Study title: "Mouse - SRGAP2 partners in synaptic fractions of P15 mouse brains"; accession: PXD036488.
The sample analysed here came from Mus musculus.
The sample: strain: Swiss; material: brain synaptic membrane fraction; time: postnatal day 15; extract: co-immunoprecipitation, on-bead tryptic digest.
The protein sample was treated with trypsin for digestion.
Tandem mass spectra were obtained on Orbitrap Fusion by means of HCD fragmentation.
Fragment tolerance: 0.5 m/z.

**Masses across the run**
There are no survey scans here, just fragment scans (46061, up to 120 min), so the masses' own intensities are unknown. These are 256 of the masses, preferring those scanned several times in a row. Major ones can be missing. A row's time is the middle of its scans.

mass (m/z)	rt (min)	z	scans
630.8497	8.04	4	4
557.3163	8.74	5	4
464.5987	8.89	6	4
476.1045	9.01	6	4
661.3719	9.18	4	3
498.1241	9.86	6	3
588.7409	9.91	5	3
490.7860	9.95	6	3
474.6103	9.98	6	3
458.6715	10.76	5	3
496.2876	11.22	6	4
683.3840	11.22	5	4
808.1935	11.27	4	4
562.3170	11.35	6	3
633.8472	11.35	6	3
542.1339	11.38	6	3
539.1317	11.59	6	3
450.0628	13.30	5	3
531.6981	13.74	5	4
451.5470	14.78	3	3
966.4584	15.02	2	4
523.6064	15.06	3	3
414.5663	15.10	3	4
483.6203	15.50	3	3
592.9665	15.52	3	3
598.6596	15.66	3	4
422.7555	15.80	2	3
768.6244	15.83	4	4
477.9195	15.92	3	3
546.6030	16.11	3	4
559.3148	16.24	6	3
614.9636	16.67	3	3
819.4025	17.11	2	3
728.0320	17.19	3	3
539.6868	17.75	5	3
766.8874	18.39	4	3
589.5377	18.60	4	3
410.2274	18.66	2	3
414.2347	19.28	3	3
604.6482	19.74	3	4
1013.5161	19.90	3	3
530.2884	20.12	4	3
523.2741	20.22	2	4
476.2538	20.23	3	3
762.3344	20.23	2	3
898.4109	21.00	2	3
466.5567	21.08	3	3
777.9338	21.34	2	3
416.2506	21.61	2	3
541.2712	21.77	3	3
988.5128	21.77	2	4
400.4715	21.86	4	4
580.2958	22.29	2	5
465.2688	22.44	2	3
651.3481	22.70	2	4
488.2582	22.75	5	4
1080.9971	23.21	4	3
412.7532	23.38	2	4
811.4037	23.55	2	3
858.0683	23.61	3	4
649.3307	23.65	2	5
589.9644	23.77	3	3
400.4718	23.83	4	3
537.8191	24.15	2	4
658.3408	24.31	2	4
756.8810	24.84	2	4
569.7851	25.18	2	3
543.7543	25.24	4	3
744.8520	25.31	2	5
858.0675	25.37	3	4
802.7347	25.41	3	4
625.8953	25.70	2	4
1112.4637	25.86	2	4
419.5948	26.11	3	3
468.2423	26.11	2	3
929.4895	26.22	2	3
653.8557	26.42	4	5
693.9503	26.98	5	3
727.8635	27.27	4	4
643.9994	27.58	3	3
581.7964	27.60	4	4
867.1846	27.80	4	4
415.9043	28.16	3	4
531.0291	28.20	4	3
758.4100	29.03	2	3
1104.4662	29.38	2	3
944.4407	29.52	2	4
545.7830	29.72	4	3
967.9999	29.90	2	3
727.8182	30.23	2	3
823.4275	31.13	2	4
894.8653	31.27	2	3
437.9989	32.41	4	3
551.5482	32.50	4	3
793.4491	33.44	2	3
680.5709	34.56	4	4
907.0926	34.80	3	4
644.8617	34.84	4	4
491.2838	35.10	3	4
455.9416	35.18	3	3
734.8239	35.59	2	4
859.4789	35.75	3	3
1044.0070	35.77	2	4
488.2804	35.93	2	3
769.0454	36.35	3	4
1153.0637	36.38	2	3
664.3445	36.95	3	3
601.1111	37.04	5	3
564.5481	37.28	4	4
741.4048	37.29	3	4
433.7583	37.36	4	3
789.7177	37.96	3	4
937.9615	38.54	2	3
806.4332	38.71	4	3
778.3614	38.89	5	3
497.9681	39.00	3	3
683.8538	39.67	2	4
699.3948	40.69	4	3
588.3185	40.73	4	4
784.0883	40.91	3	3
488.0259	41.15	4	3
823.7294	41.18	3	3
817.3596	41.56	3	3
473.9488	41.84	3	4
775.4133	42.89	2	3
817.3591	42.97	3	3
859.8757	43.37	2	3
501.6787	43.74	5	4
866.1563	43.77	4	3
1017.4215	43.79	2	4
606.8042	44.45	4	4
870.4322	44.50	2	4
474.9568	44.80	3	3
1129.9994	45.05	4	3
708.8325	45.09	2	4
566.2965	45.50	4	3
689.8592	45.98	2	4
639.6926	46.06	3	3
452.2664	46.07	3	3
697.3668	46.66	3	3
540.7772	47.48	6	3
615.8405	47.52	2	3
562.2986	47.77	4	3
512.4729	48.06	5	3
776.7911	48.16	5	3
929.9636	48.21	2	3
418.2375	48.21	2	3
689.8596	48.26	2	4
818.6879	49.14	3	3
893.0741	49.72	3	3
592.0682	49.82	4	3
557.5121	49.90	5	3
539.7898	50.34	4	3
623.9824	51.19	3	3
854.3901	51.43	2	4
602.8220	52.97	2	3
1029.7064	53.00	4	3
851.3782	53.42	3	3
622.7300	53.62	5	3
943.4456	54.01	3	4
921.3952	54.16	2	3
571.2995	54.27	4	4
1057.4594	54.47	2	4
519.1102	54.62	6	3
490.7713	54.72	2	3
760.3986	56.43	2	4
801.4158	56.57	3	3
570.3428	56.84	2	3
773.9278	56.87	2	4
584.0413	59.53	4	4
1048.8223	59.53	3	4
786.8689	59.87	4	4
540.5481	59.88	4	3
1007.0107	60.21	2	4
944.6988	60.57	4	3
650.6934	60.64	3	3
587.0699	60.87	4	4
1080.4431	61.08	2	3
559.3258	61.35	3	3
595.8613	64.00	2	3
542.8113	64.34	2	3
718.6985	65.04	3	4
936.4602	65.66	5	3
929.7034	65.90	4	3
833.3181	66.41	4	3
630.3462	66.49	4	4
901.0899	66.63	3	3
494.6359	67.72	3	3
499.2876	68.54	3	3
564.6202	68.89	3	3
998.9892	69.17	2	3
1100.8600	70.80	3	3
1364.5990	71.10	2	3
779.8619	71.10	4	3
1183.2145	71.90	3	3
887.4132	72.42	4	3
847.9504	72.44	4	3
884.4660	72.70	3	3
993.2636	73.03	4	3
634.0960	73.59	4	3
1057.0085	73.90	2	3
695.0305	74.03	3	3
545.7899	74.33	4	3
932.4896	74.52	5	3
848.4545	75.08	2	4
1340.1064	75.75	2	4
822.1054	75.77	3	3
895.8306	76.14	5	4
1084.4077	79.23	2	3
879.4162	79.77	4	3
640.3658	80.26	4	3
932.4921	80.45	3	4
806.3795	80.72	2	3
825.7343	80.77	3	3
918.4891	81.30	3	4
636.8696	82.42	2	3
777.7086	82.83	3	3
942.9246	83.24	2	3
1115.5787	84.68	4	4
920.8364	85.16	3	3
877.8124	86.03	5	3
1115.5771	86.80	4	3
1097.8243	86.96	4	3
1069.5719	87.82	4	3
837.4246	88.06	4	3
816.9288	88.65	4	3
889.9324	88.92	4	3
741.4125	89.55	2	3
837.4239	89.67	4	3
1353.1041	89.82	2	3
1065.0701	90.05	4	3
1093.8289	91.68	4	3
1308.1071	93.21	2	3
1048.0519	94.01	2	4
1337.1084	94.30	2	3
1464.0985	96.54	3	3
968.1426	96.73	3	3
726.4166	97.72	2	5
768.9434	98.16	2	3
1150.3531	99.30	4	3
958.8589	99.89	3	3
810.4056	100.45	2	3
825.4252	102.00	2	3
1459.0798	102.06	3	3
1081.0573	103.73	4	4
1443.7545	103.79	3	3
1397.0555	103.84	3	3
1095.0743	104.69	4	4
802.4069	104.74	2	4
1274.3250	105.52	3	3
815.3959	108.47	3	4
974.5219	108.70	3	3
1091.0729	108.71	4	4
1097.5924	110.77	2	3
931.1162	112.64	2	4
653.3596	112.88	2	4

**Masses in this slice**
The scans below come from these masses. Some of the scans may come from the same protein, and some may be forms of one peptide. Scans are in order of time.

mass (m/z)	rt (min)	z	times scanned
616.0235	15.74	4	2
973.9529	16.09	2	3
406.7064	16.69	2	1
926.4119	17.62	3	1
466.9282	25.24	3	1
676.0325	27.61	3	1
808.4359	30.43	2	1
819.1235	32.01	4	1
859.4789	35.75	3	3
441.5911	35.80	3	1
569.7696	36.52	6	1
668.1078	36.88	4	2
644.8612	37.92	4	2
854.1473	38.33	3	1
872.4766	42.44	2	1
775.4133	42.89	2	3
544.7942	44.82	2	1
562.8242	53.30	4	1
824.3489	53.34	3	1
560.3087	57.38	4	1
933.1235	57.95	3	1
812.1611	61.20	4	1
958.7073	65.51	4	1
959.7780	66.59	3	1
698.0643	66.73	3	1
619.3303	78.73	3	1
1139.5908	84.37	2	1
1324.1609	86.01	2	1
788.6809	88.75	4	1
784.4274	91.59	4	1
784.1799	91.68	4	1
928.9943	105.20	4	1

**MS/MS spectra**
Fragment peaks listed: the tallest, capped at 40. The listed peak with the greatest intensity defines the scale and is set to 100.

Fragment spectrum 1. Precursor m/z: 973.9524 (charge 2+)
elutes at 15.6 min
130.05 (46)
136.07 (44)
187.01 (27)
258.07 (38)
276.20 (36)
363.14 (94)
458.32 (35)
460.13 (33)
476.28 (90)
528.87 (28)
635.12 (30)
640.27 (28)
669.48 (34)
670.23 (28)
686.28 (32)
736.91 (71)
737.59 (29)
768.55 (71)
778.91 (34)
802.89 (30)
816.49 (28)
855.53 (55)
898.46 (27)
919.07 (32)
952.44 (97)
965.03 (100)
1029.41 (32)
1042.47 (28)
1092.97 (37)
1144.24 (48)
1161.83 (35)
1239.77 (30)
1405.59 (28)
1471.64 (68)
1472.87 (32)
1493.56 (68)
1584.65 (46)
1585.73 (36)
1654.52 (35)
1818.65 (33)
Fragment annotation:
* 136.07 = immonium Y
* 276.20 = y_2
* 363.14 = y_3
* 460.13 = b_4
* 476.28 = y_4
* 686.28 = b_6
* 768.55 = y_6
* 855.53 = y_7
* 965.03 = prec-H2O²⁺
* 1471.64 = b_13
* 1584.65 = b_14
* 1585.73 = b_14 isotope
Ranked matches:
- TTRTPEEGGYSYEISEK - 90%
Protein: Microtubule-associated protein 1B (Map1b, P14873)

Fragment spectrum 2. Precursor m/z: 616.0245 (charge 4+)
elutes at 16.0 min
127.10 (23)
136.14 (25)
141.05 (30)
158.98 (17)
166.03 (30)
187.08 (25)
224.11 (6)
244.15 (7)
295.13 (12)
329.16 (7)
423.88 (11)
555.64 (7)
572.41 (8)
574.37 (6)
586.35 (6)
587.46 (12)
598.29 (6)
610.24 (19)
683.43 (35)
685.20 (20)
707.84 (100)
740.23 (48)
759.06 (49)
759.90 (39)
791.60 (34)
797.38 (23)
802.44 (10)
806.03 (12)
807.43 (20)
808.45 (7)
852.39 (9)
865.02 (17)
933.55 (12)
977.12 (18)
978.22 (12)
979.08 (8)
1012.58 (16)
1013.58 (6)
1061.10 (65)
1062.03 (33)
Fragment annotation:
* 136.14 = immonium Y
* 158.98 = a_2
* 166.03 = y_1
* 187.08 = b_2
* 244.15 = b_3
* 329.16 = y_2
* 707.84 = y_20³⁺
* 740.23 = y_21³⁺
* 759.06 = y_22³⁺
* 797.38 = y_23³⁺
* 807.43 = y_15²⁺
* 852.39 = y_7-H2O
* 865.02 = y_16²⁺
* 933.55 = y_17²⁺
* 977.12 = y_18²⁺
* 1012.58 = y_19²⁺
* 1061.10 = y_20²⁺
Ranked matches:
- ADGPPASHDGGDRSAAEARQDAYF - 90%
Protein: TBC1 domain family member 10B (Tbc1d10b, Q8BHL3)

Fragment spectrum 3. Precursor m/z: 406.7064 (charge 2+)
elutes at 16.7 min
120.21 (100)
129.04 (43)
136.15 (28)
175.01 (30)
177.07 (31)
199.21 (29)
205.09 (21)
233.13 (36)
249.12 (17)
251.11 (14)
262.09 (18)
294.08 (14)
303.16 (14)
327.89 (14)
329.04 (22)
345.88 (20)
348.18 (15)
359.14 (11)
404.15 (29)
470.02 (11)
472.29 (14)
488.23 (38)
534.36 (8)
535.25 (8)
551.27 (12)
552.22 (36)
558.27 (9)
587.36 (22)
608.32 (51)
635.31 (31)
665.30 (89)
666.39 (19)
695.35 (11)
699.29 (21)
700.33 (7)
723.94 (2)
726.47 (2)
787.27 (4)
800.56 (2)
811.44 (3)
Fragment annotation:
* 175.01 = y_1
* 177.07 = a_2
* 205.09 = b_2
* 262.09 = b_3
* 303.16 = y_3
* 404.15 = y_4
* 534.36 = y_5-NH3
* 551.27 = y_5
* 608.32 = y_6
* 665.30 = y_7
* 666.39 = y_7 isotope
Ranked matches:
- FGGFTGAR - 99%
Protein: Isoform Long of Prepronociceptin (Pnoc, Q64387-2) (or a close relative)

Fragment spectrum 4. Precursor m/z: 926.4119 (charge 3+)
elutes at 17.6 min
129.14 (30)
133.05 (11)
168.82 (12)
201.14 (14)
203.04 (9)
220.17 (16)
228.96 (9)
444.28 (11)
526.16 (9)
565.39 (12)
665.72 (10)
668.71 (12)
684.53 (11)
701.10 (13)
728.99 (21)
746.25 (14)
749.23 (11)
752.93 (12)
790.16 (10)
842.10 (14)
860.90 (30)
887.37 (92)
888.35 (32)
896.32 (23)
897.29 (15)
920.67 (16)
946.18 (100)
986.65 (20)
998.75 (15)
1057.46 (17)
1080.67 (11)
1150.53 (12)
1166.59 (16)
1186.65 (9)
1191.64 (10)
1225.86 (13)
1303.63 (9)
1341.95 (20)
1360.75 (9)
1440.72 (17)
Fragment annotation:
* 129.14 = y_1-H2O
* 203.04 = b_4²⁺
* 444.28 = y_8²⁺ or b_13³⁺
* 665.72 = b_13²⁺
* 752.93 = b_15²⁺
* 790.16 = y_7
* 860.90 = b_17²⁺
* 887.37 = y_8
* 888.35 = y_8 isotope
* 896.32 = b_18²⁺
* 920.67 = prec-H2O³⁺
* 946.18 = b_19²⁺
* 986.65 = y_9
* 1057.46 = y_10
* 1186.65 = y_11
* 1360.75 = y_13
Ranked matches:
- SSDDSWGRGSHGTSSSEAVPGQEELSK - 90%
Protein: Rab11 family-interacting protein 5 (Rab11fip5, Q6ZQ33)

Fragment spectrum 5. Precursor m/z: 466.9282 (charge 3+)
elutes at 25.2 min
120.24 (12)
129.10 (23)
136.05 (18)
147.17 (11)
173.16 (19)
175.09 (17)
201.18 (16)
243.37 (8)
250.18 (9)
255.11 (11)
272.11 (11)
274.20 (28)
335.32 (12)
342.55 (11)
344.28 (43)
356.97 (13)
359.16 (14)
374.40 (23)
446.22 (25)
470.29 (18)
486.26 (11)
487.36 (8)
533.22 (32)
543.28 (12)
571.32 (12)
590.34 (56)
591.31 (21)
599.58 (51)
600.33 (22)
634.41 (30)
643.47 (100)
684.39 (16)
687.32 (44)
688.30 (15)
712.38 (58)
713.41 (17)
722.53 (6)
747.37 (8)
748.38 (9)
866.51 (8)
Fragment annotation:
* 173.16 = a_2
* 175.09 = y_1
* 201.18 = b_2
* 255.11 = y_2-NH3
* 272.11 = y_2
* 335.32 = y_7-H2O²⁺
* 344.28 = y_7²⁺
* 356.97 = b_6²⁺
* 359.16 = y_3
* 446.22 = y_4
* 470.29 = b_4
* 533.22 = y_5
* 543.28 = y_10²⁺
* 590.34 = y_6
* 591.31 = y_6 isotope
* 599.58 = y_11²⁺
* 634.41 = y_12-H2O²⁺
* 643.47 = y_12²⁺
* 687.32 = y_7
* 688.30 = y_7 isotope
* 712.38 = b_6
* 713.41 = b_6 isotope
* 866.51 = b_8
Ranked matches:
- LSLRIEPGSSSPR - 99%
Protein: Ras-specific guanine nucleotide-releasing factor RalGPS1 (Ralgps1, A2AR50)

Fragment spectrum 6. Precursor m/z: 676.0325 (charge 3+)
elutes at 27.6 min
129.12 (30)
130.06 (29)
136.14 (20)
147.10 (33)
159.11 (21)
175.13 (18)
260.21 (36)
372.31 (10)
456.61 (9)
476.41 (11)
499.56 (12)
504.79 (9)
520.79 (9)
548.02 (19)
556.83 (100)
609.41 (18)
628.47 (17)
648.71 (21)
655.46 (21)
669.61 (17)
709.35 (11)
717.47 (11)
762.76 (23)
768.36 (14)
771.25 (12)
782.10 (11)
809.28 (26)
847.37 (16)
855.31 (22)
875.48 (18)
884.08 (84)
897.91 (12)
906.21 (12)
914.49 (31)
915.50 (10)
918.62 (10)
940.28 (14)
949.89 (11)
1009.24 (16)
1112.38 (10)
Fragment annotation:
* 129.12 = a_1 or y_1-H2O
* 147.10 = y_1
* 159.11 = immonium W
* 260.21 = y_2
* 499.56 = b_8²⁺
* 548.02 = b_9-H2O²⁺
* 556.83 = b_9²⁺
* 648.71 = b_11²⁺
* 762.76 = b_13²⁺
* 884.08 = b_15²⁺
* 914.49 = y_8
* 915.50 = y_8 isotope
Ranked matches:
- RLIGRTWNDPSVQQDIK - 90%
Protein: Endoplasmic reticulum chaperone BiP (Hspa5, P20029)

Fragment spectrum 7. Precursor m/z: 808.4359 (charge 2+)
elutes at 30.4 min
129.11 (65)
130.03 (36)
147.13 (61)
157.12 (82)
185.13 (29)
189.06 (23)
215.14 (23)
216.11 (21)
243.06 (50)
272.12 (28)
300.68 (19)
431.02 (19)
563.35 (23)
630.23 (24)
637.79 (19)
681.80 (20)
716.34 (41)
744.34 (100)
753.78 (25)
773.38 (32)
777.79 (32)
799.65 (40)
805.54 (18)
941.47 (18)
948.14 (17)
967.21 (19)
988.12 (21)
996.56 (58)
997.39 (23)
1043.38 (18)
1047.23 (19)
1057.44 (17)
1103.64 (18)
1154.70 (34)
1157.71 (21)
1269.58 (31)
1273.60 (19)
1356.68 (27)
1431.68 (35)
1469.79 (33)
Fragment annotation:
* 129.11 = y_1-H2O
* 147.13 = y_1
* 157.12 = a_2
* 185.13 = b_2
* 272.12 = b_3
* 637.79 = y_11²⁺
* 716.34 = y_13²⁺
* 773.38 = y_14²⁺
* 799.65 = prec-H2O²⁺
* 1269.58 = b_12
* 1273.60 = y_11
* 1356.68 = b_13
* 1431.68 = y_13
* 1469.79 = b_14
Ranked matches:
- AISAENERVGELSLK - 99%
Protein: Cytoplasmic dynein 2 intermediate chain 1 (Dync2i1, Q8C761)

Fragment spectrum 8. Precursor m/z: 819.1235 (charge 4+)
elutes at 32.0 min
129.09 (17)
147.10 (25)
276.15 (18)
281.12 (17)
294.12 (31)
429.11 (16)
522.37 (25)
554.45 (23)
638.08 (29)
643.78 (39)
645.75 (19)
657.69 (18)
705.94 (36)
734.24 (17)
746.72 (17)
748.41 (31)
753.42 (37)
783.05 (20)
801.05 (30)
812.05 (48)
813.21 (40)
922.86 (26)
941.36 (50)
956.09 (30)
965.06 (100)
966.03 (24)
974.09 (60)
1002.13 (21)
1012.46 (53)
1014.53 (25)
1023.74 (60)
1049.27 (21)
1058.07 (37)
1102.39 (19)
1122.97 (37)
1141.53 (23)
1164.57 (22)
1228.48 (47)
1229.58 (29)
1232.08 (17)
Fragment annotation:
* 129.09 = y_1-H2O
* 147.10 = y_1
* 276.15 = y_2-H2O
* 294.12 = y_2
* 522.37 = b_15³⁺
* 705.94 = b_13²⁺
* 734.24 = b_14²⁺
* 783.05 = b_15²⁺
* 941.36 = y_7
* 965.06 = b_19-H2O²⁺
* 974.09 = b_19²⁺
* 1012.46 = y_8
* 1014.53 = b_20-H2O²⁺
* 1023.74 = b_20²⁺
* 1058.07 = b_21-H2O²⁺
* 1102.39 = y_20-H2O²⁺
* 1141.53 = y_9
* 1228.48 = y_10
* 1229.58 = y_10 isotope
Ranked matches:
- ASTPYNHHGSRDSGPPPSTVSEAEFEEIM(+15.99)K - 90%
Protein: Cleavage and polyadenylation specificity factor subunit 7 (Cpsf7, Q8BTV2)

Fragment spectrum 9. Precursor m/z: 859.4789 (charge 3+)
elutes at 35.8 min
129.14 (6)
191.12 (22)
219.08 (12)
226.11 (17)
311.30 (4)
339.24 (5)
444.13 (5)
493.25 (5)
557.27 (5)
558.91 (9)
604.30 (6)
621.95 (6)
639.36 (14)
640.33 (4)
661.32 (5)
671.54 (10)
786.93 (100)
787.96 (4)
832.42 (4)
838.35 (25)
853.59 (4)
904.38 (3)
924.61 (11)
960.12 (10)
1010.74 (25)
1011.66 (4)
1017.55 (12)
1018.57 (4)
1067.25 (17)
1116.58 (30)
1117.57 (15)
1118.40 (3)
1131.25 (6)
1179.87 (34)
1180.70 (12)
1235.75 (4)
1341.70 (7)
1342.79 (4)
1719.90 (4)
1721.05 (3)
Fragment annotation:
* 191.12 = a_2
* 219.08 = b_2
* 444.13 = b_5
* 557.27 = b_6
* 558.91 = y_12²⁺
* 639.36 = b_20³⁺
* 661.32 = y_7
* 671.54 = y_14²⁺
* 786.93 = y_25³⁺
* 853.59 = prec-H2O³⁺
* 924.61 = y_19²⁺
* 960.12 = y_20²⁺
* 1010.74 = y_21²⁺
* 1067.25 = y_22²⁺
* 1116.58 = y_12
* 1117.57 = y_12 isotope
* 1131.25 = y_24²⁺
* 1179.87 = y_25²⁺
* 1235.75 = b_13
* 1341.70 = y_14
* 1342.79 = y_14 isotope
* 1719.90 = y_18
* 1721.05 = y_18 isotope
Ranked matches:
- M(+15.99)APGALTAKPPLAPKPGTTVASGVTAR - 90%
Protein: TBC1 domain family member 10B (Tbc1d10b, Q8BHL3)

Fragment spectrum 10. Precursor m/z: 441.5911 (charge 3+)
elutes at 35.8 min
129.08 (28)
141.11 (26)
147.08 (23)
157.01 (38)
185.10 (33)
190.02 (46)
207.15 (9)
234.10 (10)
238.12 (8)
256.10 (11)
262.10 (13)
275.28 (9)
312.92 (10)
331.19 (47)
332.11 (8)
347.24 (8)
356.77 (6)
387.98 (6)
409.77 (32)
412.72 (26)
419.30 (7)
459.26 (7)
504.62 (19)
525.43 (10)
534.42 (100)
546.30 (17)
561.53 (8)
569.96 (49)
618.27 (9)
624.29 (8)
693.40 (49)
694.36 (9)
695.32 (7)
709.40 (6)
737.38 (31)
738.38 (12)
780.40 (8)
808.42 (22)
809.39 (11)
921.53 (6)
Fragment annotation:
* 129.08 = y_1-H2O
* 147.08 = y_1
* 157.01 = a_2
* 185.10 = b_2
* 234.10 = y_2
* 238.12 = b_3-H2O
* 256.10 = b_3
* 331.19 = y_3
* 347.24 = b_7²⁺
* 356.77 = y_9³⁺
* 412.72 = y_11³⁺
* 525.43 = y_9-H2O²⁺
* 534.42 = y_9²⁺
* 569.96 = y_10²⁺
* 618.27 = y_11²⁺
* 693.40 = b_7
* 694.36 = b_7 isotope
Ranked matches:
- SPAPARLWLPSK - 99%
Protein: Ensconsin (Map7, O88735)

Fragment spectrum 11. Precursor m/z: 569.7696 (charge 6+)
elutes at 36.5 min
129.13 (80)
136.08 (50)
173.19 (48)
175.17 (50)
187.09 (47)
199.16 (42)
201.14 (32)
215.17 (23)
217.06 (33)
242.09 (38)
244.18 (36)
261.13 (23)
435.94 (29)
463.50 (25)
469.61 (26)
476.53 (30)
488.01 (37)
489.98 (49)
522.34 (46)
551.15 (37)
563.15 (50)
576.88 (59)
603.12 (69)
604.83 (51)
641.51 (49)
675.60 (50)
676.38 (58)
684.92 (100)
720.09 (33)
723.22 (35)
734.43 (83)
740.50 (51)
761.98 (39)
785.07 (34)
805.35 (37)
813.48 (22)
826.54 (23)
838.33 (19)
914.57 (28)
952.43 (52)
Fragment annotation:
* 136.08 = immonium Y
* 175.17 = y_1
* 522.34 = b_15³⁺
* 576.88 = y_9²⁺
* 604.83 = b_11²⁺
* 641.51 = y_10²⁺
* 676.38 = y_5
* 684.92 = y_11²⁺
* 734.43 = b_14²⁺ or y_12²⁺
* 785.07 = y_13²⁺
* 805.35 = y_6
* 914.57 = b_18-H2O²⁺
* 952.43 = y_7
Ranked matches:
- ASTPYNHHGSRDSGPPPSTVSEAEFEEIMKR - 90%
Protein: Cleavage and polyadenylation specificity factor subunit 7 (Cpsf7, Q8BTV2)

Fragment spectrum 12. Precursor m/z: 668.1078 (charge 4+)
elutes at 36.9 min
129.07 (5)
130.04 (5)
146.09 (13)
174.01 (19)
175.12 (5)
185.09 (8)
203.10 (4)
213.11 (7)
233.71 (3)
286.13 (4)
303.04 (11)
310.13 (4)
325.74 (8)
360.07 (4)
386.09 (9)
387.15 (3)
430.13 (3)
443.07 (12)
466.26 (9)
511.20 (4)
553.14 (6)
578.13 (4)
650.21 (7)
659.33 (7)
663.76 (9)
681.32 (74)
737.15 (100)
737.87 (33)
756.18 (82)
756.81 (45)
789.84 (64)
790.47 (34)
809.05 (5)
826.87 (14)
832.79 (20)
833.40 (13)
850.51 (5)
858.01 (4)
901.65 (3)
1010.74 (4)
Fragment annotation:
* 146.09 = a_1
* 174.01 = b_1
* 185.09 = y_3²⁺
* 233.71 = y_4²⁺
* 303.04 = b_2
* 325.74 = y_6²⁺
* 386.09 = b_3-H2O
* 387.15 = b_3-H2O isotope
* 443.07 = b_4-H2O
* 466.26 = y_4
* 553.14 = y_5
* 663.76 = prec-H2O⁴⁺
* 681.32 = y_20³⁺
* 737.15 = y_22³⁺
* 756.18 = y_23³⁺
* 789.84 = y_24³⁺
* 826.87 = b_15²⁺
* 832.79 = y_25³⁺ or b_25³⁺
* 1010.74 = b_20²⁺
Ranked matches:
- (+42.01)-METGPAPLVAPPRRHGAPAAPSPPPR - 90%
Protein: TBC1 domain family member 10B (Tbc1d10b, Q8BHL3)

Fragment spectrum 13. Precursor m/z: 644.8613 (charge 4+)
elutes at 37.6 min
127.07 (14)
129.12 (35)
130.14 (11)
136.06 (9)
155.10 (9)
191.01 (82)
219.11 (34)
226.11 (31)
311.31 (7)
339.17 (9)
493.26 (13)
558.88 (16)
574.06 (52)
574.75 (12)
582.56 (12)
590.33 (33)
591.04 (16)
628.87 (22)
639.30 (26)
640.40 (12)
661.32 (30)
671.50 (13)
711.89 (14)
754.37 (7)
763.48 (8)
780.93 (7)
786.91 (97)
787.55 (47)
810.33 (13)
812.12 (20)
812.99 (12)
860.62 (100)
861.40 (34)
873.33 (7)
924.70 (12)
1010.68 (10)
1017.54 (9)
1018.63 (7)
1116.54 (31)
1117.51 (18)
The same neutral mass as scan 9, at another charge, but 2 min later. Recurring here: scan 9's b_20³⁺, y_7, y_12, y_12²⁺, y_14²⁺, y_19²⁺, y_21²⁺ and y_25³⁺.
Fragment annotation:
* 191.01 = a_2
* 219.11 = b_2
* 558.88 = y_12²⁺
* 574.06 = y_18³⁺
* 590.33 = y_6
* 639.30 = b_20³⁺
* 661.32 = y_7
* 671.50 = y_14²⁺
* 711.89 = y_22³⁺
* 763.48 = y_16²⁺
* 786.91 = y_25³⁺
* 812.12 = y_17²⁺
* 860.62 = y_18²⁺
* 861.40 = y_9
* 924.70 = y_19²⁺
* 1010.68 = y_21²⁺
* 1116.54 = y_12
* 1117.51 = y_12 isotope
Ranked matches:
- M(+15.99)APGALTAKPPLAPKPGTTVASGVTAR - 99%
Protein: TBC1 domain family member 10B (Tbc1d10b, Q8BHL3)

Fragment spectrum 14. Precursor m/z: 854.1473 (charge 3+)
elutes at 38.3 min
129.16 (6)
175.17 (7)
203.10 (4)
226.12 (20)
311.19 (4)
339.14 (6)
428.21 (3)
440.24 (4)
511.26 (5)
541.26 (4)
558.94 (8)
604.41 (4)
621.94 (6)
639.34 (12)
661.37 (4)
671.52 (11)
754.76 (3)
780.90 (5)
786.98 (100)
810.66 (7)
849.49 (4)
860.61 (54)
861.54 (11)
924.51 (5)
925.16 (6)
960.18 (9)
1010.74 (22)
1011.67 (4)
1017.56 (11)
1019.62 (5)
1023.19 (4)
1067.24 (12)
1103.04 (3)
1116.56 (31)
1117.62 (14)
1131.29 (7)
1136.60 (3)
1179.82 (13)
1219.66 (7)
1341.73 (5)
Compared with scan 9, this peptide measures about 15.99 Da lighter. The peaks in common include that scan's y_14²⁺, y_19²⁺, y_20²⁺, y_21²⁺, y_22²⁺, y_24²⁺, y_25²⁺ and y_25³⁺. Moved by the same mass: that scan's b_2 to 203.10, b_5 to 428.21, b_6 to 541.26, b_13 to 1219.66.
Fragment annotation:
* 203.10 = b_2
* 339.14 = b_4-H2O
* 428.21 = b_5
* 541.26 = b_6
* 558.94 = y_12²⁺
* 661.37 = y_7
* 671.52 = y_14²⁺
* 786.98 = y_25³⁺
* 810.66 = y_26³⁺
* 860.61 = y_18²⁺
* 924.51 = y_19²⁺
* 960.18 = y_20²⁺
* 1010.74 = y_21²⁺
* 1017.56 = b_11-H2O
* 1019.62 = y_11
* 1067.24 = y_22²⁺
* 1103.04 = y_23²⁺
* 1116.56 = y_12
* 1117.62 = y_12 isotope
* 1131.29 = y_24²⁺
* 1179.82 = y_25²⁺
* 1219.66 = b_13
* 1341.73 = y_14
Ranked matches:
- MAPGALTAKPPLAPKPGTTVASGVTAR - 99%
Protein: TBC1 domain family member 10B (Tbc1d10b, Q8BHL3)

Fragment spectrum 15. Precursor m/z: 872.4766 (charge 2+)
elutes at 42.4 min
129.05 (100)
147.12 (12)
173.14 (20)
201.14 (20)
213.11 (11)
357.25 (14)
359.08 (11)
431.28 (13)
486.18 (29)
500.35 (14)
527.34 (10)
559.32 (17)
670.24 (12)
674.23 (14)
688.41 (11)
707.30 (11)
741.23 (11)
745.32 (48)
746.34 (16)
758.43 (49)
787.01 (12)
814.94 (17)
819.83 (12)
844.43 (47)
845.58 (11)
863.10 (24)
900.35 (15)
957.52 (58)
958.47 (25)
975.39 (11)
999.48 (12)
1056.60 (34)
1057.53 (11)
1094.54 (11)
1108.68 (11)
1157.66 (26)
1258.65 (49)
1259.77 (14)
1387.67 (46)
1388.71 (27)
Fragment annotation:
* 129.05 = y_1-H2O
* 147.12 = y_1
* 201.14 = a_2
* 357.25 = b_3
* 431.28 = y_4
* 486.18 = b_4
* 500.35 = b_9²⁺
* 559.32 = a_5
* 670.24 = b_6-H2O
* 674.23 = y_6
* 688.41 = b_6
* 745.32 = y_7
* 746.34 = y_7 isotope
* 758.43 = y_14²⁺
* 814.94 = y_15²⁺
* 844.43 = y_8
* 845.58 = y_8 isotope
* 900.35 = b_8
* 957.52 = y_9
* 958.47 = y_9 isotope
* 999.48 = b_9
* 1056.60 = y_10
* 1057.53 = y_10 isotope
* 1157.66 = y_11
* 1258.65 = y_12
* 1259.77 = y_12 isotope
* 1387.67 = y_13
* 1388.71 = y_13 isotope
Ranked matches:
- DIKETTVLVAQN(+0.98)GNIK - 85%
- DIKETTVLVAQ(+0.98)NGNIK - 15%
Protein: Versican core protein (Vcan, Q62059)

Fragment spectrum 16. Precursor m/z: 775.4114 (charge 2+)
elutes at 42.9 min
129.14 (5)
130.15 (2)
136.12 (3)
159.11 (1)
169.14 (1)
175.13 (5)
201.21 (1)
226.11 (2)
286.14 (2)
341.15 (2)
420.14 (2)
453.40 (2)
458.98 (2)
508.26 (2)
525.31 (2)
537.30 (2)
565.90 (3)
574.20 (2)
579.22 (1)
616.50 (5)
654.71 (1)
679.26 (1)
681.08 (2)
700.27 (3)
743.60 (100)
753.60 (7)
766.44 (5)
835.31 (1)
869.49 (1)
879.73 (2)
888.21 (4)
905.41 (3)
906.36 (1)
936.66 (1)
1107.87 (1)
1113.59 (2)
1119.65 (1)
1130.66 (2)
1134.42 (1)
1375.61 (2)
Fragment annotation:
* 175.13 = y_1
* 420.14 = b_3
* 508.26 = y_4-NH3
* 525.31 = y_4
* 537.30 = y_10²⁺
* 565.90 = y_11²⁺
* 574.20 = b_5
* 616.50 = y_12²⁺
* 766.44 = prec-H2O²⁺
* 905.41 = y_8
* 906.36 = y_8 isotope
Ranked matches:
- (+42.01)-M(+15.99)ETGPAPLVAPPRR - 99%
Protein: TBC1 domain family member 10B (Tbc1d10b, Q8BHL3)

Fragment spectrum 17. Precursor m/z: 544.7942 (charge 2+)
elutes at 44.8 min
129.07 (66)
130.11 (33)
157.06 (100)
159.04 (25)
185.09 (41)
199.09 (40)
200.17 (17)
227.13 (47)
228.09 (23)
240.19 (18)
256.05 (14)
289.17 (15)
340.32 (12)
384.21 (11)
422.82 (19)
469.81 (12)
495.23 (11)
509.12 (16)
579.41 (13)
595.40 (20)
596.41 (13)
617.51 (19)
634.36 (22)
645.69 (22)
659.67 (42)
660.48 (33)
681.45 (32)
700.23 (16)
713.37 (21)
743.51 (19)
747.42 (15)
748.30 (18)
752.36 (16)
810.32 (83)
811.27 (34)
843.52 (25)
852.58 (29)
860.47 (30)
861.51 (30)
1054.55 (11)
Fragment annotation: nothing assigned
Ranked matches: unassigned

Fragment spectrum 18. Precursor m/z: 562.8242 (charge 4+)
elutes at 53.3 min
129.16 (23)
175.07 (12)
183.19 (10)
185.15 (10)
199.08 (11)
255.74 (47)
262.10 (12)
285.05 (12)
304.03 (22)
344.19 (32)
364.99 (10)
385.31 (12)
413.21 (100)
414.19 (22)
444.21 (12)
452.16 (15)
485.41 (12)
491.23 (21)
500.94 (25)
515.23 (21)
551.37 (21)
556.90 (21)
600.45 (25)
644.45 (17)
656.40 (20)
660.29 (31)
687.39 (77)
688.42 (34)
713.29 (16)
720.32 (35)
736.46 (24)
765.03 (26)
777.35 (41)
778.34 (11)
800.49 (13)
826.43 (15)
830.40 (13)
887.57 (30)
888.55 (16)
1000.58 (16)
Fragment annotation:
* 129.16 = a_1
* 175.07 = y_1
* 255.74 = b_4²⁺
* 262.10 = y_2
* 285.05 = b_2
* 344.19 = y_6²⁺
* 413.21 = b_3
* 414.19 = b_3 isotope
* 444.21 = y_8²⁺
* 500.94 = y_9²⁺
* 644.45 = y_12²⁺
* 687.39 = y_6
* 688.42 = y_6 isotope
* 720.32 = b_6
* 736.46 = y_14²⁺
* 765.03 = y_15²⁺
* 777.35 = b_7
* 778.34 = b_7 isotope
* 800.49 = y_7
* 830.40 = b_16²⁺
* 887.57 = y_8
* 888.55 = y_8 isotope
* 1000.58 = y_9
Ranked matches:
- RQQPPLGPSSSLLSLPSLKSR - 99%
Protein: TBC1 domain family member 10B (Tbc1d10b, Q8BHL3)

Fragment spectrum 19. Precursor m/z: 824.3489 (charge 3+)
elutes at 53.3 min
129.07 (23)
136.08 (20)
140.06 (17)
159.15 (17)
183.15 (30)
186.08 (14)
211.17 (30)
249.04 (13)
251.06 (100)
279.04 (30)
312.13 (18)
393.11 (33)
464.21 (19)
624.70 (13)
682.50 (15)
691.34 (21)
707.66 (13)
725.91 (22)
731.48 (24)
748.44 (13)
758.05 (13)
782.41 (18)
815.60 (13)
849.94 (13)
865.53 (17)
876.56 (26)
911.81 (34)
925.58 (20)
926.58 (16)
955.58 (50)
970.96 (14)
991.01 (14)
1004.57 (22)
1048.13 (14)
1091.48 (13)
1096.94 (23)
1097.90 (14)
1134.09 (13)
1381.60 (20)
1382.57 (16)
Fragment annotation:
* 129.07 = y_1-H2O
* 136.08 = immonium Y
* 140.06 = b_2²⁺
* 251.06 = a_2
* 279.04 = b_2
* 393.11 = b_3
* 464.21 = b_4
* 682.50 = y_12-H2O²⁺
* 691.34 = y_12²⁺ or b_7-H2O
* 725.91 = y_13-H3PO4²⁺ or y_20-H2O³⁺
* 782.41 = y_14-H3PO4²⁺ or a_8
* 876.56 = y_16-H3PO4²⁺
* 911.81 = y_17-H3PO4²⁺
* 925.58 = y_16²⁺
* 955.58 = y_18-H3PO4²⁺
* 991.01 = y_19-H3PO4²⁺
* 1004.57 = y_18²⁺
* 1048.13 = y_20-H3PO4²⁺
* 1096.94 = y_20²⁺
* 1381.60 = y_12
* 1382.57 = y_12 isotope
Ranked matches:
- DYNASASTIS(+79.97)PPSSMEEDKFSK - 75%
- none of these - 25%
Protein: Microtubule-associated protein 1B (Map1b, P14873), if the peptide is right

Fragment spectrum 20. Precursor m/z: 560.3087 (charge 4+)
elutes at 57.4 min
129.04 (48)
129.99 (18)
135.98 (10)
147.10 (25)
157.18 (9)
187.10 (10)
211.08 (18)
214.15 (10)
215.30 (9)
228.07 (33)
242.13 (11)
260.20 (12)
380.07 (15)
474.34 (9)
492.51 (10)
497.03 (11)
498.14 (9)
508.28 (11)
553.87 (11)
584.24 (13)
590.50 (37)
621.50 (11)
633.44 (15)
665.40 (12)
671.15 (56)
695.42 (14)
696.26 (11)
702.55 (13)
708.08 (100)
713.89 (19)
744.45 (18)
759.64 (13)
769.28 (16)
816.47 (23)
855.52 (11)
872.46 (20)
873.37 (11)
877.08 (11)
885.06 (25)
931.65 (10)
Fragment annotation:
* 129.04 = y_1-H2O
* 147.10 = y_1
* 187.10 = y_3²⁺
* 211.08 = b_2-NH3
* 228.07 = b_2
* 242.13 = y_2-H2O
* 260.20 = y_2
* 590.50 = y_14³⁺
* 633.44 = y_15³⁺
* 671.15 = y_16³⁺
* 695.42 = y_11²⁺
* 713.89 = y_17³⁺
* 744.45 = y_6
* 816.47 = y_13²⁺
* 872.46 = y_7
* 873.37 = y_7 isotope
* 885.06 = y_14²⁺
Ranked matches:
- VQLEHLEFLEKQNEQLLK - 99%
Protein: Phospholipase C, beta 4 (Plcb4, A2AT93)

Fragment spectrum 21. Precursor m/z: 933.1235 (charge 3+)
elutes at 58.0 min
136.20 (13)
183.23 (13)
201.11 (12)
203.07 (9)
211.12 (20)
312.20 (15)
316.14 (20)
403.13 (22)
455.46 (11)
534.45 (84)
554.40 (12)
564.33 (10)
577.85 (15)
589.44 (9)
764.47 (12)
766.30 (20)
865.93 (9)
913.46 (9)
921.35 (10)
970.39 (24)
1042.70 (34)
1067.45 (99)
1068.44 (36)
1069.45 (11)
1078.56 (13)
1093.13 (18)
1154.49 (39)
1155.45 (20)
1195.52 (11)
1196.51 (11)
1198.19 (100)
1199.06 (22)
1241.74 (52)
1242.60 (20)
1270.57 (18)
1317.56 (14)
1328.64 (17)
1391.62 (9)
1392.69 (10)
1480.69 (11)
Fragment annotation:
* 201.11 = y_2-NH3
* 203.07 = b_2
* 316.14 = b_3
* 403.13 = b_4
* 534.45 = y_11²⁺
* 564.33 = y_6
* 577.85 = y_12²⁺
* 764.47 = y_15²⁺
* 766.30 = y_8
* 865.93 = b_16²⁺ or y_25³⁺
* 913.46 = y_9
* 970.39 = y_10
* 1042.70 = y_20²⁺
* 1067.45 = y_11
* 1068.44 = y_11 isotope
* 1078.56 = b_10-H2O
* 1093.13 = y_21²⁺
* 1154.49 = y_12
* 1155.45 = y_12 isotope
* 1198.19 = y_23²⁺
* 1241.74 = y_24²⁺
* 1270.57 = b_12
* 1317.56 = y_13
* 1480.69 = b_14
Ranked matches:
- SDISPLTPRESSPLYSPGFSDSTSAAK - 99%
Protein: Microtubule-associated protein 1B (Map1b, P14873)

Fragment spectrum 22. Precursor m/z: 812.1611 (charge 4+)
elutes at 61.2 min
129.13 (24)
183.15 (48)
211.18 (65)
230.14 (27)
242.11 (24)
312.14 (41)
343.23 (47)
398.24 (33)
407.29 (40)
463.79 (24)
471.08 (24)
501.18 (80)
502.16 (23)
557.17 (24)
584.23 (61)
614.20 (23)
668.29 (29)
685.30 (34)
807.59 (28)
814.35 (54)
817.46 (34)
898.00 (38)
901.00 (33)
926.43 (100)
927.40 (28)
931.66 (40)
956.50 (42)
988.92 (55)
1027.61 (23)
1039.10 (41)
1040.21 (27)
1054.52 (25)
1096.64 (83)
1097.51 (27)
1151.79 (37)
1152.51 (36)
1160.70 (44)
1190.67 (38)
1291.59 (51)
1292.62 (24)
Fragment annotation:
* 129.13 = y_1-H2O
* 343.23 = b_6²⁺
* 407.29 = b_7²⁺
* 463.79 = b_8²⁺
* 471.08 = b_4
* 501.18 = y_4
* 502.16 = y_4 isotope
* 584.23 = b_5
* 614.20 = y_5
* 668.29 = b_6-NH3
* 685.30 = b_6
* 817.46 = y_14²⁺
* 926.43 = b_8
* 927.40 = b_8 isotope
* 931.66 = y_16²⁺
* 956.50 = y_8
* 988.92 = y_17²⁺
* 1027.61 = y_9
* 1039.10 = y_18²⁺
* 1054.52 = b_9
* 1096.64 = y_19²⁺
* 1152.51 = b_10-NH3
* 1160.70 = y_20²⁺
* 1190.67 = y_10
* 1291.59 = y_11
* 1292.62 = y_11 isotope
Ranked matches:
- NAREITQIQDTNDINDITYADLNLPKEK - 99%
Protein: Tyrosine-protein phosphatase non-receptor type substrate 1 (Ptpns1, Q2M4I8)

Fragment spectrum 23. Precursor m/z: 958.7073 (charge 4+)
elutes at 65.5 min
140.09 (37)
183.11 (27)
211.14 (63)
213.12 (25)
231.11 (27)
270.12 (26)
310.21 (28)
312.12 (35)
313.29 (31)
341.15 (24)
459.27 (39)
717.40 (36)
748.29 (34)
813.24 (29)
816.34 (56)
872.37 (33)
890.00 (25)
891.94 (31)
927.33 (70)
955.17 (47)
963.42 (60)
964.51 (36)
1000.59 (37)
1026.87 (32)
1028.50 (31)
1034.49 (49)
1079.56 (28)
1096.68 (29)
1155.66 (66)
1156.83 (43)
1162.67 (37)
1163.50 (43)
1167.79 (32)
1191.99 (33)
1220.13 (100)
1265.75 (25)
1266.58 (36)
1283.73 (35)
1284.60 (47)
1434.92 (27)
Fragment annotation:
* 231.11 = a_3
* 459.27 = y_4
* 717.40 = y_6
* 748.29 = b_6
* 816.34 = y_7
* 963.42 = y_8
* 964.51 = y_8 isotope
* 1026.87 = b_18²⁺
* 1028.50 = y_18²⁺
* 1034.49 = y_9
* 1096.68 = y_19²⁺
* 1155.66 = b_20²⁺
* 1163.50 = y_10
* 1191.99 = y_30³⁺
* 1220.13 = b_21²⁺
* 1266.58 = b_11
* 1283.73 = y_22²⁺
* 1284.60 = b_22²⁺
* 1434.92 = b_25²⁺
Ranked matches:
- NGSFWRPPPLNPYLHGMSEEQ(+0.98)ETEAFVEEPSKK - 75%
- NGSFWRPPPLNPYLHGMSEEQETEAFVEEPSKK with an M+1 precursor - 10%
- none of these - 15%
Protein: U2 snRNP-associated SURP motif-containing protein (U2surp, Q6NV83)

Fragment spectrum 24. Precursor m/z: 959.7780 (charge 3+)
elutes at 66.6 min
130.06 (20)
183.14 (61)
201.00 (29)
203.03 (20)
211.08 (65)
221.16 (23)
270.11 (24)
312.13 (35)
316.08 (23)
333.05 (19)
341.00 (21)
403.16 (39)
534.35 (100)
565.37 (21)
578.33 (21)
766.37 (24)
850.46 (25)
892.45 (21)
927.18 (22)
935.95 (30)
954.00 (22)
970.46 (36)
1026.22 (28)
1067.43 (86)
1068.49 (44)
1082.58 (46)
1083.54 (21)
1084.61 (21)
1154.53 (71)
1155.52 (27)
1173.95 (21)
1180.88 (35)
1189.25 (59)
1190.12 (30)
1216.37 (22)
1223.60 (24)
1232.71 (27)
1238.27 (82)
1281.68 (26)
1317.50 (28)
Compared with scan 21, this peptide measures about 79.96 Da heavier. Recurring here: that scan's b_3, b_4, y_8, y_10, y_11, y_11²⁺, y_12 and y_13. Moved by the same mass, divided by the ion's charge: scan 21's y_20²⁺ to 1082.58, y_23²⁺ to 1238.27.
Fragment annotation:
* 130.06 = y_1-NH3
* 203.03 = b_2
* 316.08 = b_3
* 403.16 = b_4
* 534.35 = y_11²⁺
* 766.37 = y_8
* 892.45 = y_25³⁺
* 927.18 = prec-H3PO4³⁺
* 954.00 = prec-H2O³⁺
* 970.46 = y_10
* 1067.43 = y_11
* 1068.49 = y_11 isotope
* 1082.58 = y_20²⁺
* 1154.53 = y_12
* 1155.52 = y_12 isotope
* 1189.25 = y_23-H3PO4²⁺ or y_22²⁺
* 1232.71 = y_24-H3PO4²⁺
* 1238.27 = y_23²⁺
* 1281.68 = y_24²⁺ or b_25-H3PO4²⁺
* 1317.50 = y_13
Ranked matches:
- SDISPLTPRESS(+79.97)PLYSPGFSDSTSAAK - 65%
- SDISPLTPRES(+79.97)SPLYSPGFSDSTSAAK - 15%
- none of these - 20%
Protein: Microtubule-associated protein 1B (Map1b, P14873), if the peptide is right

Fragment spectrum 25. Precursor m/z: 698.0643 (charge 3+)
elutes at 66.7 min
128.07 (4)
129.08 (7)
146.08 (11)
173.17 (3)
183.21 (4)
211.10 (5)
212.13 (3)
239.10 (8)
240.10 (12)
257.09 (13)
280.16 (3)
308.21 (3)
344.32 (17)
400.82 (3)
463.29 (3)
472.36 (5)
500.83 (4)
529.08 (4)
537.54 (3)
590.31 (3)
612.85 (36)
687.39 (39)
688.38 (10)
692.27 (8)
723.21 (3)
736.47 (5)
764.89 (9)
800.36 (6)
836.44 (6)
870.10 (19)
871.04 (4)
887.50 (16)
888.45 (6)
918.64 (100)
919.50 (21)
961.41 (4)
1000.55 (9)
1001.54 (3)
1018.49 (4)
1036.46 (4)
Against scan 18, this peptide measures about 156.10 Da lighter. The peaks in common include that scan's y_6, y_6²⁺, y_7, y_8, y_9, y_9²⁺, y_14²⁺ and y_15²⁺. Moved by the same mass: that scan's b_3 to 257.09 (b_2 here).
Fragment annotation:
* 239.10 = b_2-H2O
* 240.10 = b_2-NH3
* 257.09 = b_2
* 344.32 = y_6²⁺
* 500.83 = y_9²⁺
* 590.31 = y_5
* 612.85 = y_18³⁺
* 687.39 = y_6
* 688.38 = y_6 isotope
* 736.47 = y_14²⁺
* 764.89 = y_15²⁺
* 800.36 = y_7
* 870.10 = y_17²⁺
* 887.50 = y_8
* 888.45 = y_8 isotope
* 918.64 = y_18²⁺
* 961.41 = b_10-H2O
* 1000.55 = y_9
* 1001.54 = y_9 isotope
Ranked matches:
- QQPPLGPSSSLLSLPSLKSR - 99%
Protein: TBC1 domain family member 10B (Tbc1d10b, Q8BHL3)

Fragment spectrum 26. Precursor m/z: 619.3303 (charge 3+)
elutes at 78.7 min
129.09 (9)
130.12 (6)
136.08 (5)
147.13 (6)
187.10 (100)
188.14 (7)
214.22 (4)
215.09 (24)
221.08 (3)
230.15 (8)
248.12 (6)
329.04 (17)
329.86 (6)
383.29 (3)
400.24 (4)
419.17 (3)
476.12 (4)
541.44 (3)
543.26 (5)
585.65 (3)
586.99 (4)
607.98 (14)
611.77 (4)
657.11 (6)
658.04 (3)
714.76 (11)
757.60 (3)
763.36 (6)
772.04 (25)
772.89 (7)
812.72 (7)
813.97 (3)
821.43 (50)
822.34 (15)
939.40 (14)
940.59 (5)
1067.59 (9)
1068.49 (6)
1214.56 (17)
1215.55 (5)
Fragment annotation:
* 129.09 = y_1-H2O
* 147.13 = y_1
* 187.10 = a_2
* 215.09 = b_2
* 230.15 = y_2-H2O
* 248.12 = y_2
* 400.24 = a_4
* 543.26 = b_5
* 585.65 = y_15³⁺
* 607.98 = y_10²⁺
* 714.76 = y_12²⁺
* 772.04 = y_13²⁺
* 821.43 = y_14²⁺
* 939.40 = y_8
* 940.59 = y_8 isotope
* 1067.59 = y_9
* 1068.49 = y_9 isotope
* 1214.56 = y_10
* 1215.55 = y_10 isotope
Ranked matches:
- TIVNDVFQGSMRIFTK - 99%
Protein: Ubiquitin carboxyl-terminal hydrolase 39 (Usp39, Q3TIX9)

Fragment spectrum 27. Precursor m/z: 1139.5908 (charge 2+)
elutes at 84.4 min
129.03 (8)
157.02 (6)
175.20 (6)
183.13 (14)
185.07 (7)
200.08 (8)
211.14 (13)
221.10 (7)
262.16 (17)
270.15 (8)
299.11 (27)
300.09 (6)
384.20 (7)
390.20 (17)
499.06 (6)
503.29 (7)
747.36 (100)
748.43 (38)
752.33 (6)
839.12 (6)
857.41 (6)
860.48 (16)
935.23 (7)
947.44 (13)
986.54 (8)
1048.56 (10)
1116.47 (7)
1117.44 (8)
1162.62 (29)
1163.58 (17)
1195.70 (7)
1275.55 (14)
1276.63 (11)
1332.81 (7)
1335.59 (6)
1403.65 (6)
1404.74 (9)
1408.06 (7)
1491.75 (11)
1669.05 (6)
Fragment annotation:
* 175.20 = y_1
* 185.07 = b_2
* 262.16 = y_2
* 299.11 = b_3
* 384.20 = a_4
* 390.20 = y_3
* 503.29 = y_4
* 747.36 = y_6
* 748.43 = y_6 isotope
* 857.41 = b_9-H2O
* 860.48 = y_7
* 947.44 = y_8
* 986.54 = b_10-NH3
* 1048.56 = y_9
* 1116.47 = b_11
* 1162.62 = y_10
* 1163.58 = y_10 isotope
* 1275.55 = y_11
* 1276.63 = y_11 isotope
* 1403.65 = y_12
Ranked matches:
- ALNISDSSSQLNTSLPFLQSR - 99%
Protein: Cytoplasmic dynein 2 intermediate chain 1 (Dync2i1, Q8C761)

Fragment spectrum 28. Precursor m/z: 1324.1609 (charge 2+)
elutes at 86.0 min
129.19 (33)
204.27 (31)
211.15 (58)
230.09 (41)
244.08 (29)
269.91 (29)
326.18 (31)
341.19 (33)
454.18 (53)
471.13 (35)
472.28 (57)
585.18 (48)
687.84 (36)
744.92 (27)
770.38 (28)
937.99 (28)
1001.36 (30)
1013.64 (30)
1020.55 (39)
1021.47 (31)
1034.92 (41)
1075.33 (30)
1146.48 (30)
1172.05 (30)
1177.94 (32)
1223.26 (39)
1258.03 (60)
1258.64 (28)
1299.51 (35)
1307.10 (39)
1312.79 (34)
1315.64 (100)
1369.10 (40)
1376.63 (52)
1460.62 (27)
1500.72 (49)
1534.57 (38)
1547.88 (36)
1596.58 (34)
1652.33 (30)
Fragment annotation:
* 129.19 = y_1-H2O
* 244.08 = y_2
* 326.18 = b_3-H2O
* 454.18 = b_4-H2O
* 471.13 = y_4
* 472.28 = b_4
* 585.18 = b_5
* 770.38 = y_7
* 1376.63 = y_12
* 1500.72 = b_13
Ranked matches:
- EITQIQDTNDINDITYADLNLPK - 90%
Protein: Tyrosine-protein phosphatase non-receptor type substrate 1 (Ptpns1, Q2M4I8)

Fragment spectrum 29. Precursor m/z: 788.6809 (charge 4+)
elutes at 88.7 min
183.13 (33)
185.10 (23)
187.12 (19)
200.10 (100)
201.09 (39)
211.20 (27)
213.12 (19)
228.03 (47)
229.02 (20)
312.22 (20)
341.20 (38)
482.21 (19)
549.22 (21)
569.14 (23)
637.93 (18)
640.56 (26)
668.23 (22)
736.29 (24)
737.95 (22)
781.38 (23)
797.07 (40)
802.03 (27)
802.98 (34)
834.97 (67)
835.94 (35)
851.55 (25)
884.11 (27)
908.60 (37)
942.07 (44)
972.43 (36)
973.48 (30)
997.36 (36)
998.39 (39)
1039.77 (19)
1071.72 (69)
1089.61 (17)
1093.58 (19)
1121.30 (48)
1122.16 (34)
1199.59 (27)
Fragment annotation:
* 200.10 = a_2
* 228.03 = b_2
* 341.20 = b_3
* 736.29 = b_7-NH3
* 834.97 = y_14²⁺
* 972.43 = y_8
* 998.39 = y_17²⁺
* 1071.72 = y_18²⁺
* 1089.61 = b_20²⁺
* 1121.30 = y_19²⁺
* 1199.59 = y_21²⁺
Ranked matches:
- NLISPDLGVVFLNVPENLKDPEPNIKM(+15.99)K with an M+2 precursor - 70%
- NLISPDLGVVFLN(+0.98)VPENLKDPEPNIKM(+15.99)K with an M+1 precursor - 10%
- none of these - 20%
Protein: Microtubule-associated protein 1B (Map1b, P14873), if the peptide is right

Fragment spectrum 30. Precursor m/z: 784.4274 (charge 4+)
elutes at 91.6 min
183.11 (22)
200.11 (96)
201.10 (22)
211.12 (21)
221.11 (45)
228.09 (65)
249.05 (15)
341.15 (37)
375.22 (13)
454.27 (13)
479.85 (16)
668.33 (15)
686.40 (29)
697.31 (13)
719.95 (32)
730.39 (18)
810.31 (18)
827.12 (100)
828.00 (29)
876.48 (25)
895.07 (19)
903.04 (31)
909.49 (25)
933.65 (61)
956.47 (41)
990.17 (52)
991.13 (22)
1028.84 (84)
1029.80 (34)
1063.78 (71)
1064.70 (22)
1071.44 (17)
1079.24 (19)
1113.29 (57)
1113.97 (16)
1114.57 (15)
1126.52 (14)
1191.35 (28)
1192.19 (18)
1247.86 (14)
Fragment annotation:
* 200.11 = a_2
* 211.12 = b_2-NH3
* 228.09 = b_2
* 341.15 = b_3
* 730.39 = y_6
* 810.31 = b_8
* 827.12 = y_14²⁺
* 876.48 = y_15²⁺
* 903.04 = y_24³⁺
* 909.49 = b_9
* 933.65 = y_16²⁺
* 956.47 = y_8
* 990.17 = y_17²⁺
* 1063.78 = y_18²⁺
* 1071.44 = y_9
* 1113.29 = y_19²⁺
* 1191.35 = y_21²⁺
* 1247.86 = y_22²⁺
Ranked matches:
- NLISPDLGVVFLNVPENLKDPEPNIKMK with an M+1 precursor - 60%
- NLISPDLGVVFLN(+0.98)VPENLKDPEPNIKMK - 20%
- none of these - 20%
Protein: Microtubule-associated protein 1B (Map1b, P14873), if the peptide is right

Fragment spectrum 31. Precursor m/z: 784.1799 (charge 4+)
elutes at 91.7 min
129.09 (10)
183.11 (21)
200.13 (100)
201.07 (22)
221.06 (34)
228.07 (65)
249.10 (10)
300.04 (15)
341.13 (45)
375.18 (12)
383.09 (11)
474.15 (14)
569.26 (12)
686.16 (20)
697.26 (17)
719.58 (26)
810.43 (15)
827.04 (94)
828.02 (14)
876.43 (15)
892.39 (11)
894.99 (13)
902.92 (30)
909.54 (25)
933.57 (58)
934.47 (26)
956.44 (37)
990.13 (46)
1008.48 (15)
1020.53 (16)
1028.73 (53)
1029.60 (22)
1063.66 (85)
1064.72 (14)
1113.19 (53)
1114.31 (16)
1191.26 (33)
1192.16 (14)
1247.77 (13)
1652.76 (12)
Fragment annotation:
* 129.09 = y_1-H2O
* 200.13 = a_2
* 228.07 = b_2
* 341.13 = b_3
* 810.43 = b_8
* 827.04 = y_14²⁺
* 876.43 = y_15²⁺
* 892.39 = b_9-NH3
* 902.92 = y_24³⁺ or b_17-H2O²⁺
* 909.54 = b_9
* 933.57 = y_16²⁺
* 956.44 = y_8
* 990.13 = y_17²⁺
* 1008.48 = b_10
* 1063.66 = y_18²⁺
* 1113.19 = y_19²⁺
* 1191.26 = y_21²⁺
* 1247.77 = y_22²⁺
* 1652.76 = y_14
Ranked matches:
- NLISPDLGVVFLNVPENLKDPEPNIKMK - 90%
Protein: Microtubule-associated protein 1B (Map1b, P14873)

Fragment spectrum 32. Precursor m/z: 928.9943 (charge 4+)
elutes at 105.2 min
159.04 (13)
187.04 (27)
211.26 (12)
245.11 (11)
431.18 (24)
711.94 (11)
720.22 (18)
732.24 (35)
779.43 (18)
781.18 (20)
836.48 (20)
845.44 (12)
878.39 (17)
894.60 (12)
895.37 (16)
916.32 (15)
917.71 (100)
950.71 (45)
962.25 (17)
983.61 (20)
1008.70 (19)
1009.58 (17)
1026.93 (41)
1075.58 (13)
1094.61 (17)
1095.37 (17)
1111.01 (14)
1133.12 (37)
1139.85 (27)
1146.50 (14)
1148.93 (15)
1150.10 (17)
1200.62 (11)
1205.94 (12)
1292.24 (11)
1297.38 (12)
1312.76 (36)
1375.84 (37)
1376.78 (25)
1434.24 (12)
Fragment annotation:
* 159.04 = a_2
* 187.04 = b_2
* 431.18 = b_4
* 732.24 = y_8
* 845.44 = y_9
* 895.37 = b_24³⁺
* 916.32 = y_10
* 917.71 = y_26³⁺
* 950.71 = y_27³⁺
* 962.25 = b_9
* 983.61 = y_28³⁺
* 1026.93 = y_29³⁺
* 1075.58 = y_30³⁺
* 1094.61 = y_31³⁺
* 1133.12 = y_32³⁺
* 1148.93 = y_22²⁺
* 1200.62 = b_21²⁺
* 1312.76 = y_14
* 1375.84 = y_26²⁺
* 1434.24 = b_26²⁺
Ranked matches:
- ADEDGFEVVPIQDPVKYRILDPEGLALGAVIASSK with an M+1 precursor - 90%
Protein: pre-rRNA 2'-O-ribose RNA methyltransferase FTSJ3 (Ftsj3, Q9DBE9)

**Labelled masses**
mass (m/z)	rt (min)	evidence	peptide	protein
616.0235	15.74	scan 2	ADGPPASHDGGDRSAAEARQDAYF	Tbc1d10b
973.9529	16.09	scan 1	TTRTPEEGGYSYEISEK	Map1b
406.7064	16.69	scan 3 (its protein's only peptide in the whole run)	FGGFTGAR	Pnoc (or a close relative) (rests on one peptide)
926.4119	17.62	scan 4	SSDDSWGRGSHGTSSSEAVPGQEELSK	Rab11fip5
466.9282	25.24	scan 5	LSLRIEPGSSSPR	Ralgps1
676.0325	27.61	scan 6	RLIGRTWNDPSVQQDIK	Hspa5
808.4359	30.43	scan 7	AISAENERVGELSLK	Dync2i1
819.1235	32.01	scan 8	ASTPYNHHGSRDSGPPPSTVSEAEFEEIM(+15.99)K	Cpsf7
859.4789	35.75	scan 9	M(+15.99)APGALTAKPPLAPKPGTTVASGVTAR	Tbc1d10b
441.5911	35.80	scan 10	SPAPARLWLPSK	Map7
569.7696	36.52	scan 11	ASTPYNHHGSRDSGPPPSTVSEAEFEEIMKR	Cpsf7
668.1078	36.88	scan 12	(+42.01)-METGPAPLVAPPRRHGAPAAPSPPPR	Tbc1d10b
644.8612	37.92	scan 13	M(+15.99)APGALTAKPPLAPKPGTTVASGVTAR	Tbc1d10b
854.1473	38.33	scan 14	MAPGALTAKPPLAPKPGTTVASGVTAR	Tbc1d10b
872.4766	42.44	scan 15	DIKETTVLVAQN(+0.98)GNIK (site uncertain)	Vcan
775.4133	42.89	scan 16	(+42.01)-M(+15.99)ETGPAPLVAPPRR	Tbc1d10b
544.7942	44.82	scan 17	not assigned	-
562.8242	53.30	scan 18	RQQPPLGPSSSLLSLPSLKSR	Tbc1d10b
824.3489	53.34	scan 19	DYNASASTIS(+79.97)PPSSMEEDKFSK (uncertain)	Map1b, if the peptide is right
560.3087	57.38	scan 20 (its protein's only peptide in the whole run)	VQLEHLEFLEKQNEQLLK	Plcb4 (rests on one peptide)
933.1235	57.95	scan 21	SDISPLTPRESSPLYSPGFSDSTSAAK	Map1b
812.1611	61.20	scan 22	NAREITQIQDTNDINDITYADLNLPKEK	Ptpns1
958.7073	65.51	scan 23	NGSFWRPPPLNPYLHGMSEEQ(+0.98)ETEAFVEEPSKK (uncertain)	U2surp
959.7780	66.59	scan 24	SDISPLTPRESS(+79.97)PLYSPGFSDSTSAAK (uncertain)	Map1b, if the peptide is right
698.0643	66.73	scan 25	QQPPLGPSSSLLSLPSLKSR	Tbc1d10b
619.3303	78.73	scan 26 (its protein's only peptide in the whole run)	TIVNDVFQGSMRIFTK	Usp39 (rests on one peptide)
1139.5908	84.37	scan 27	ALNISDSSSQLNTSLPFLQSR	Dync2i1
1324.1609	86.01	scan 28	EITQIQDTNDINDITYADLNLPK	Ptpns1
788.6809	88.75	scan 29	NLISPDLGVVFLNVPENLKDPEPNIKM(+15.99)K with an M+2 precursor (uncertain)	Map1b, if the peptide is right
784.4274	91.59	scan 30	NLISPDLGVVFLNVPENLKDPEPNIKMK with an M+1 precursor (uncertain)	Map1b, if the peptide is right
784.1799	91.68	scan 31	NLISPDLGVVFLNVPENLKDPEPNIKMK	Map1b
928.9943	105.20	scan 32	ADEDGFEVVPIQDPVKYRILDPEGLALGAVIASSK with an M+1 precursor	Ftsj3

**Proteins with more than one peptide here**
- Scans 1, 21 and 31: 3 peptides of Microtubule-associated protein 1B (Map1b, P14873). These scans cover residues 348-375, 1778-1804 and 1942-1958 of its 2464 residues. Scans 19, 24, 29 and 30 may belong here too.
- Scans 2, 9, 12, 13, 14, 16, 18 and 25: 6 peptides of TBC1 domain family member 10B (Tbc1d10b, Q8BHL3). These scans cover residues 1-26, 144-170, 634-654 and 775-798 of its 798 residues.
- Scans 7 and 27: 2 peptides of Cytoplasmic dynein 2 intermediate chain 1 (Dync2i1, Q8C761). These scans cover residues 365-379 and 565-585 of its 999 residues.
- Scans 8 and 11: 2 peptides of Cleavage and polyadenylation specificity factor subunit 7 (Cpsf7, Q8BTV2). These scans cover residues 313-343 of its 471 residues.
- Scans 22 and 28: 2 peptides of Tyrosine-protein phosphatase non-receptor type substrate 1 (Ptpns1, Q2M4I8). These scans cover residues 418-445 of its 509 residues.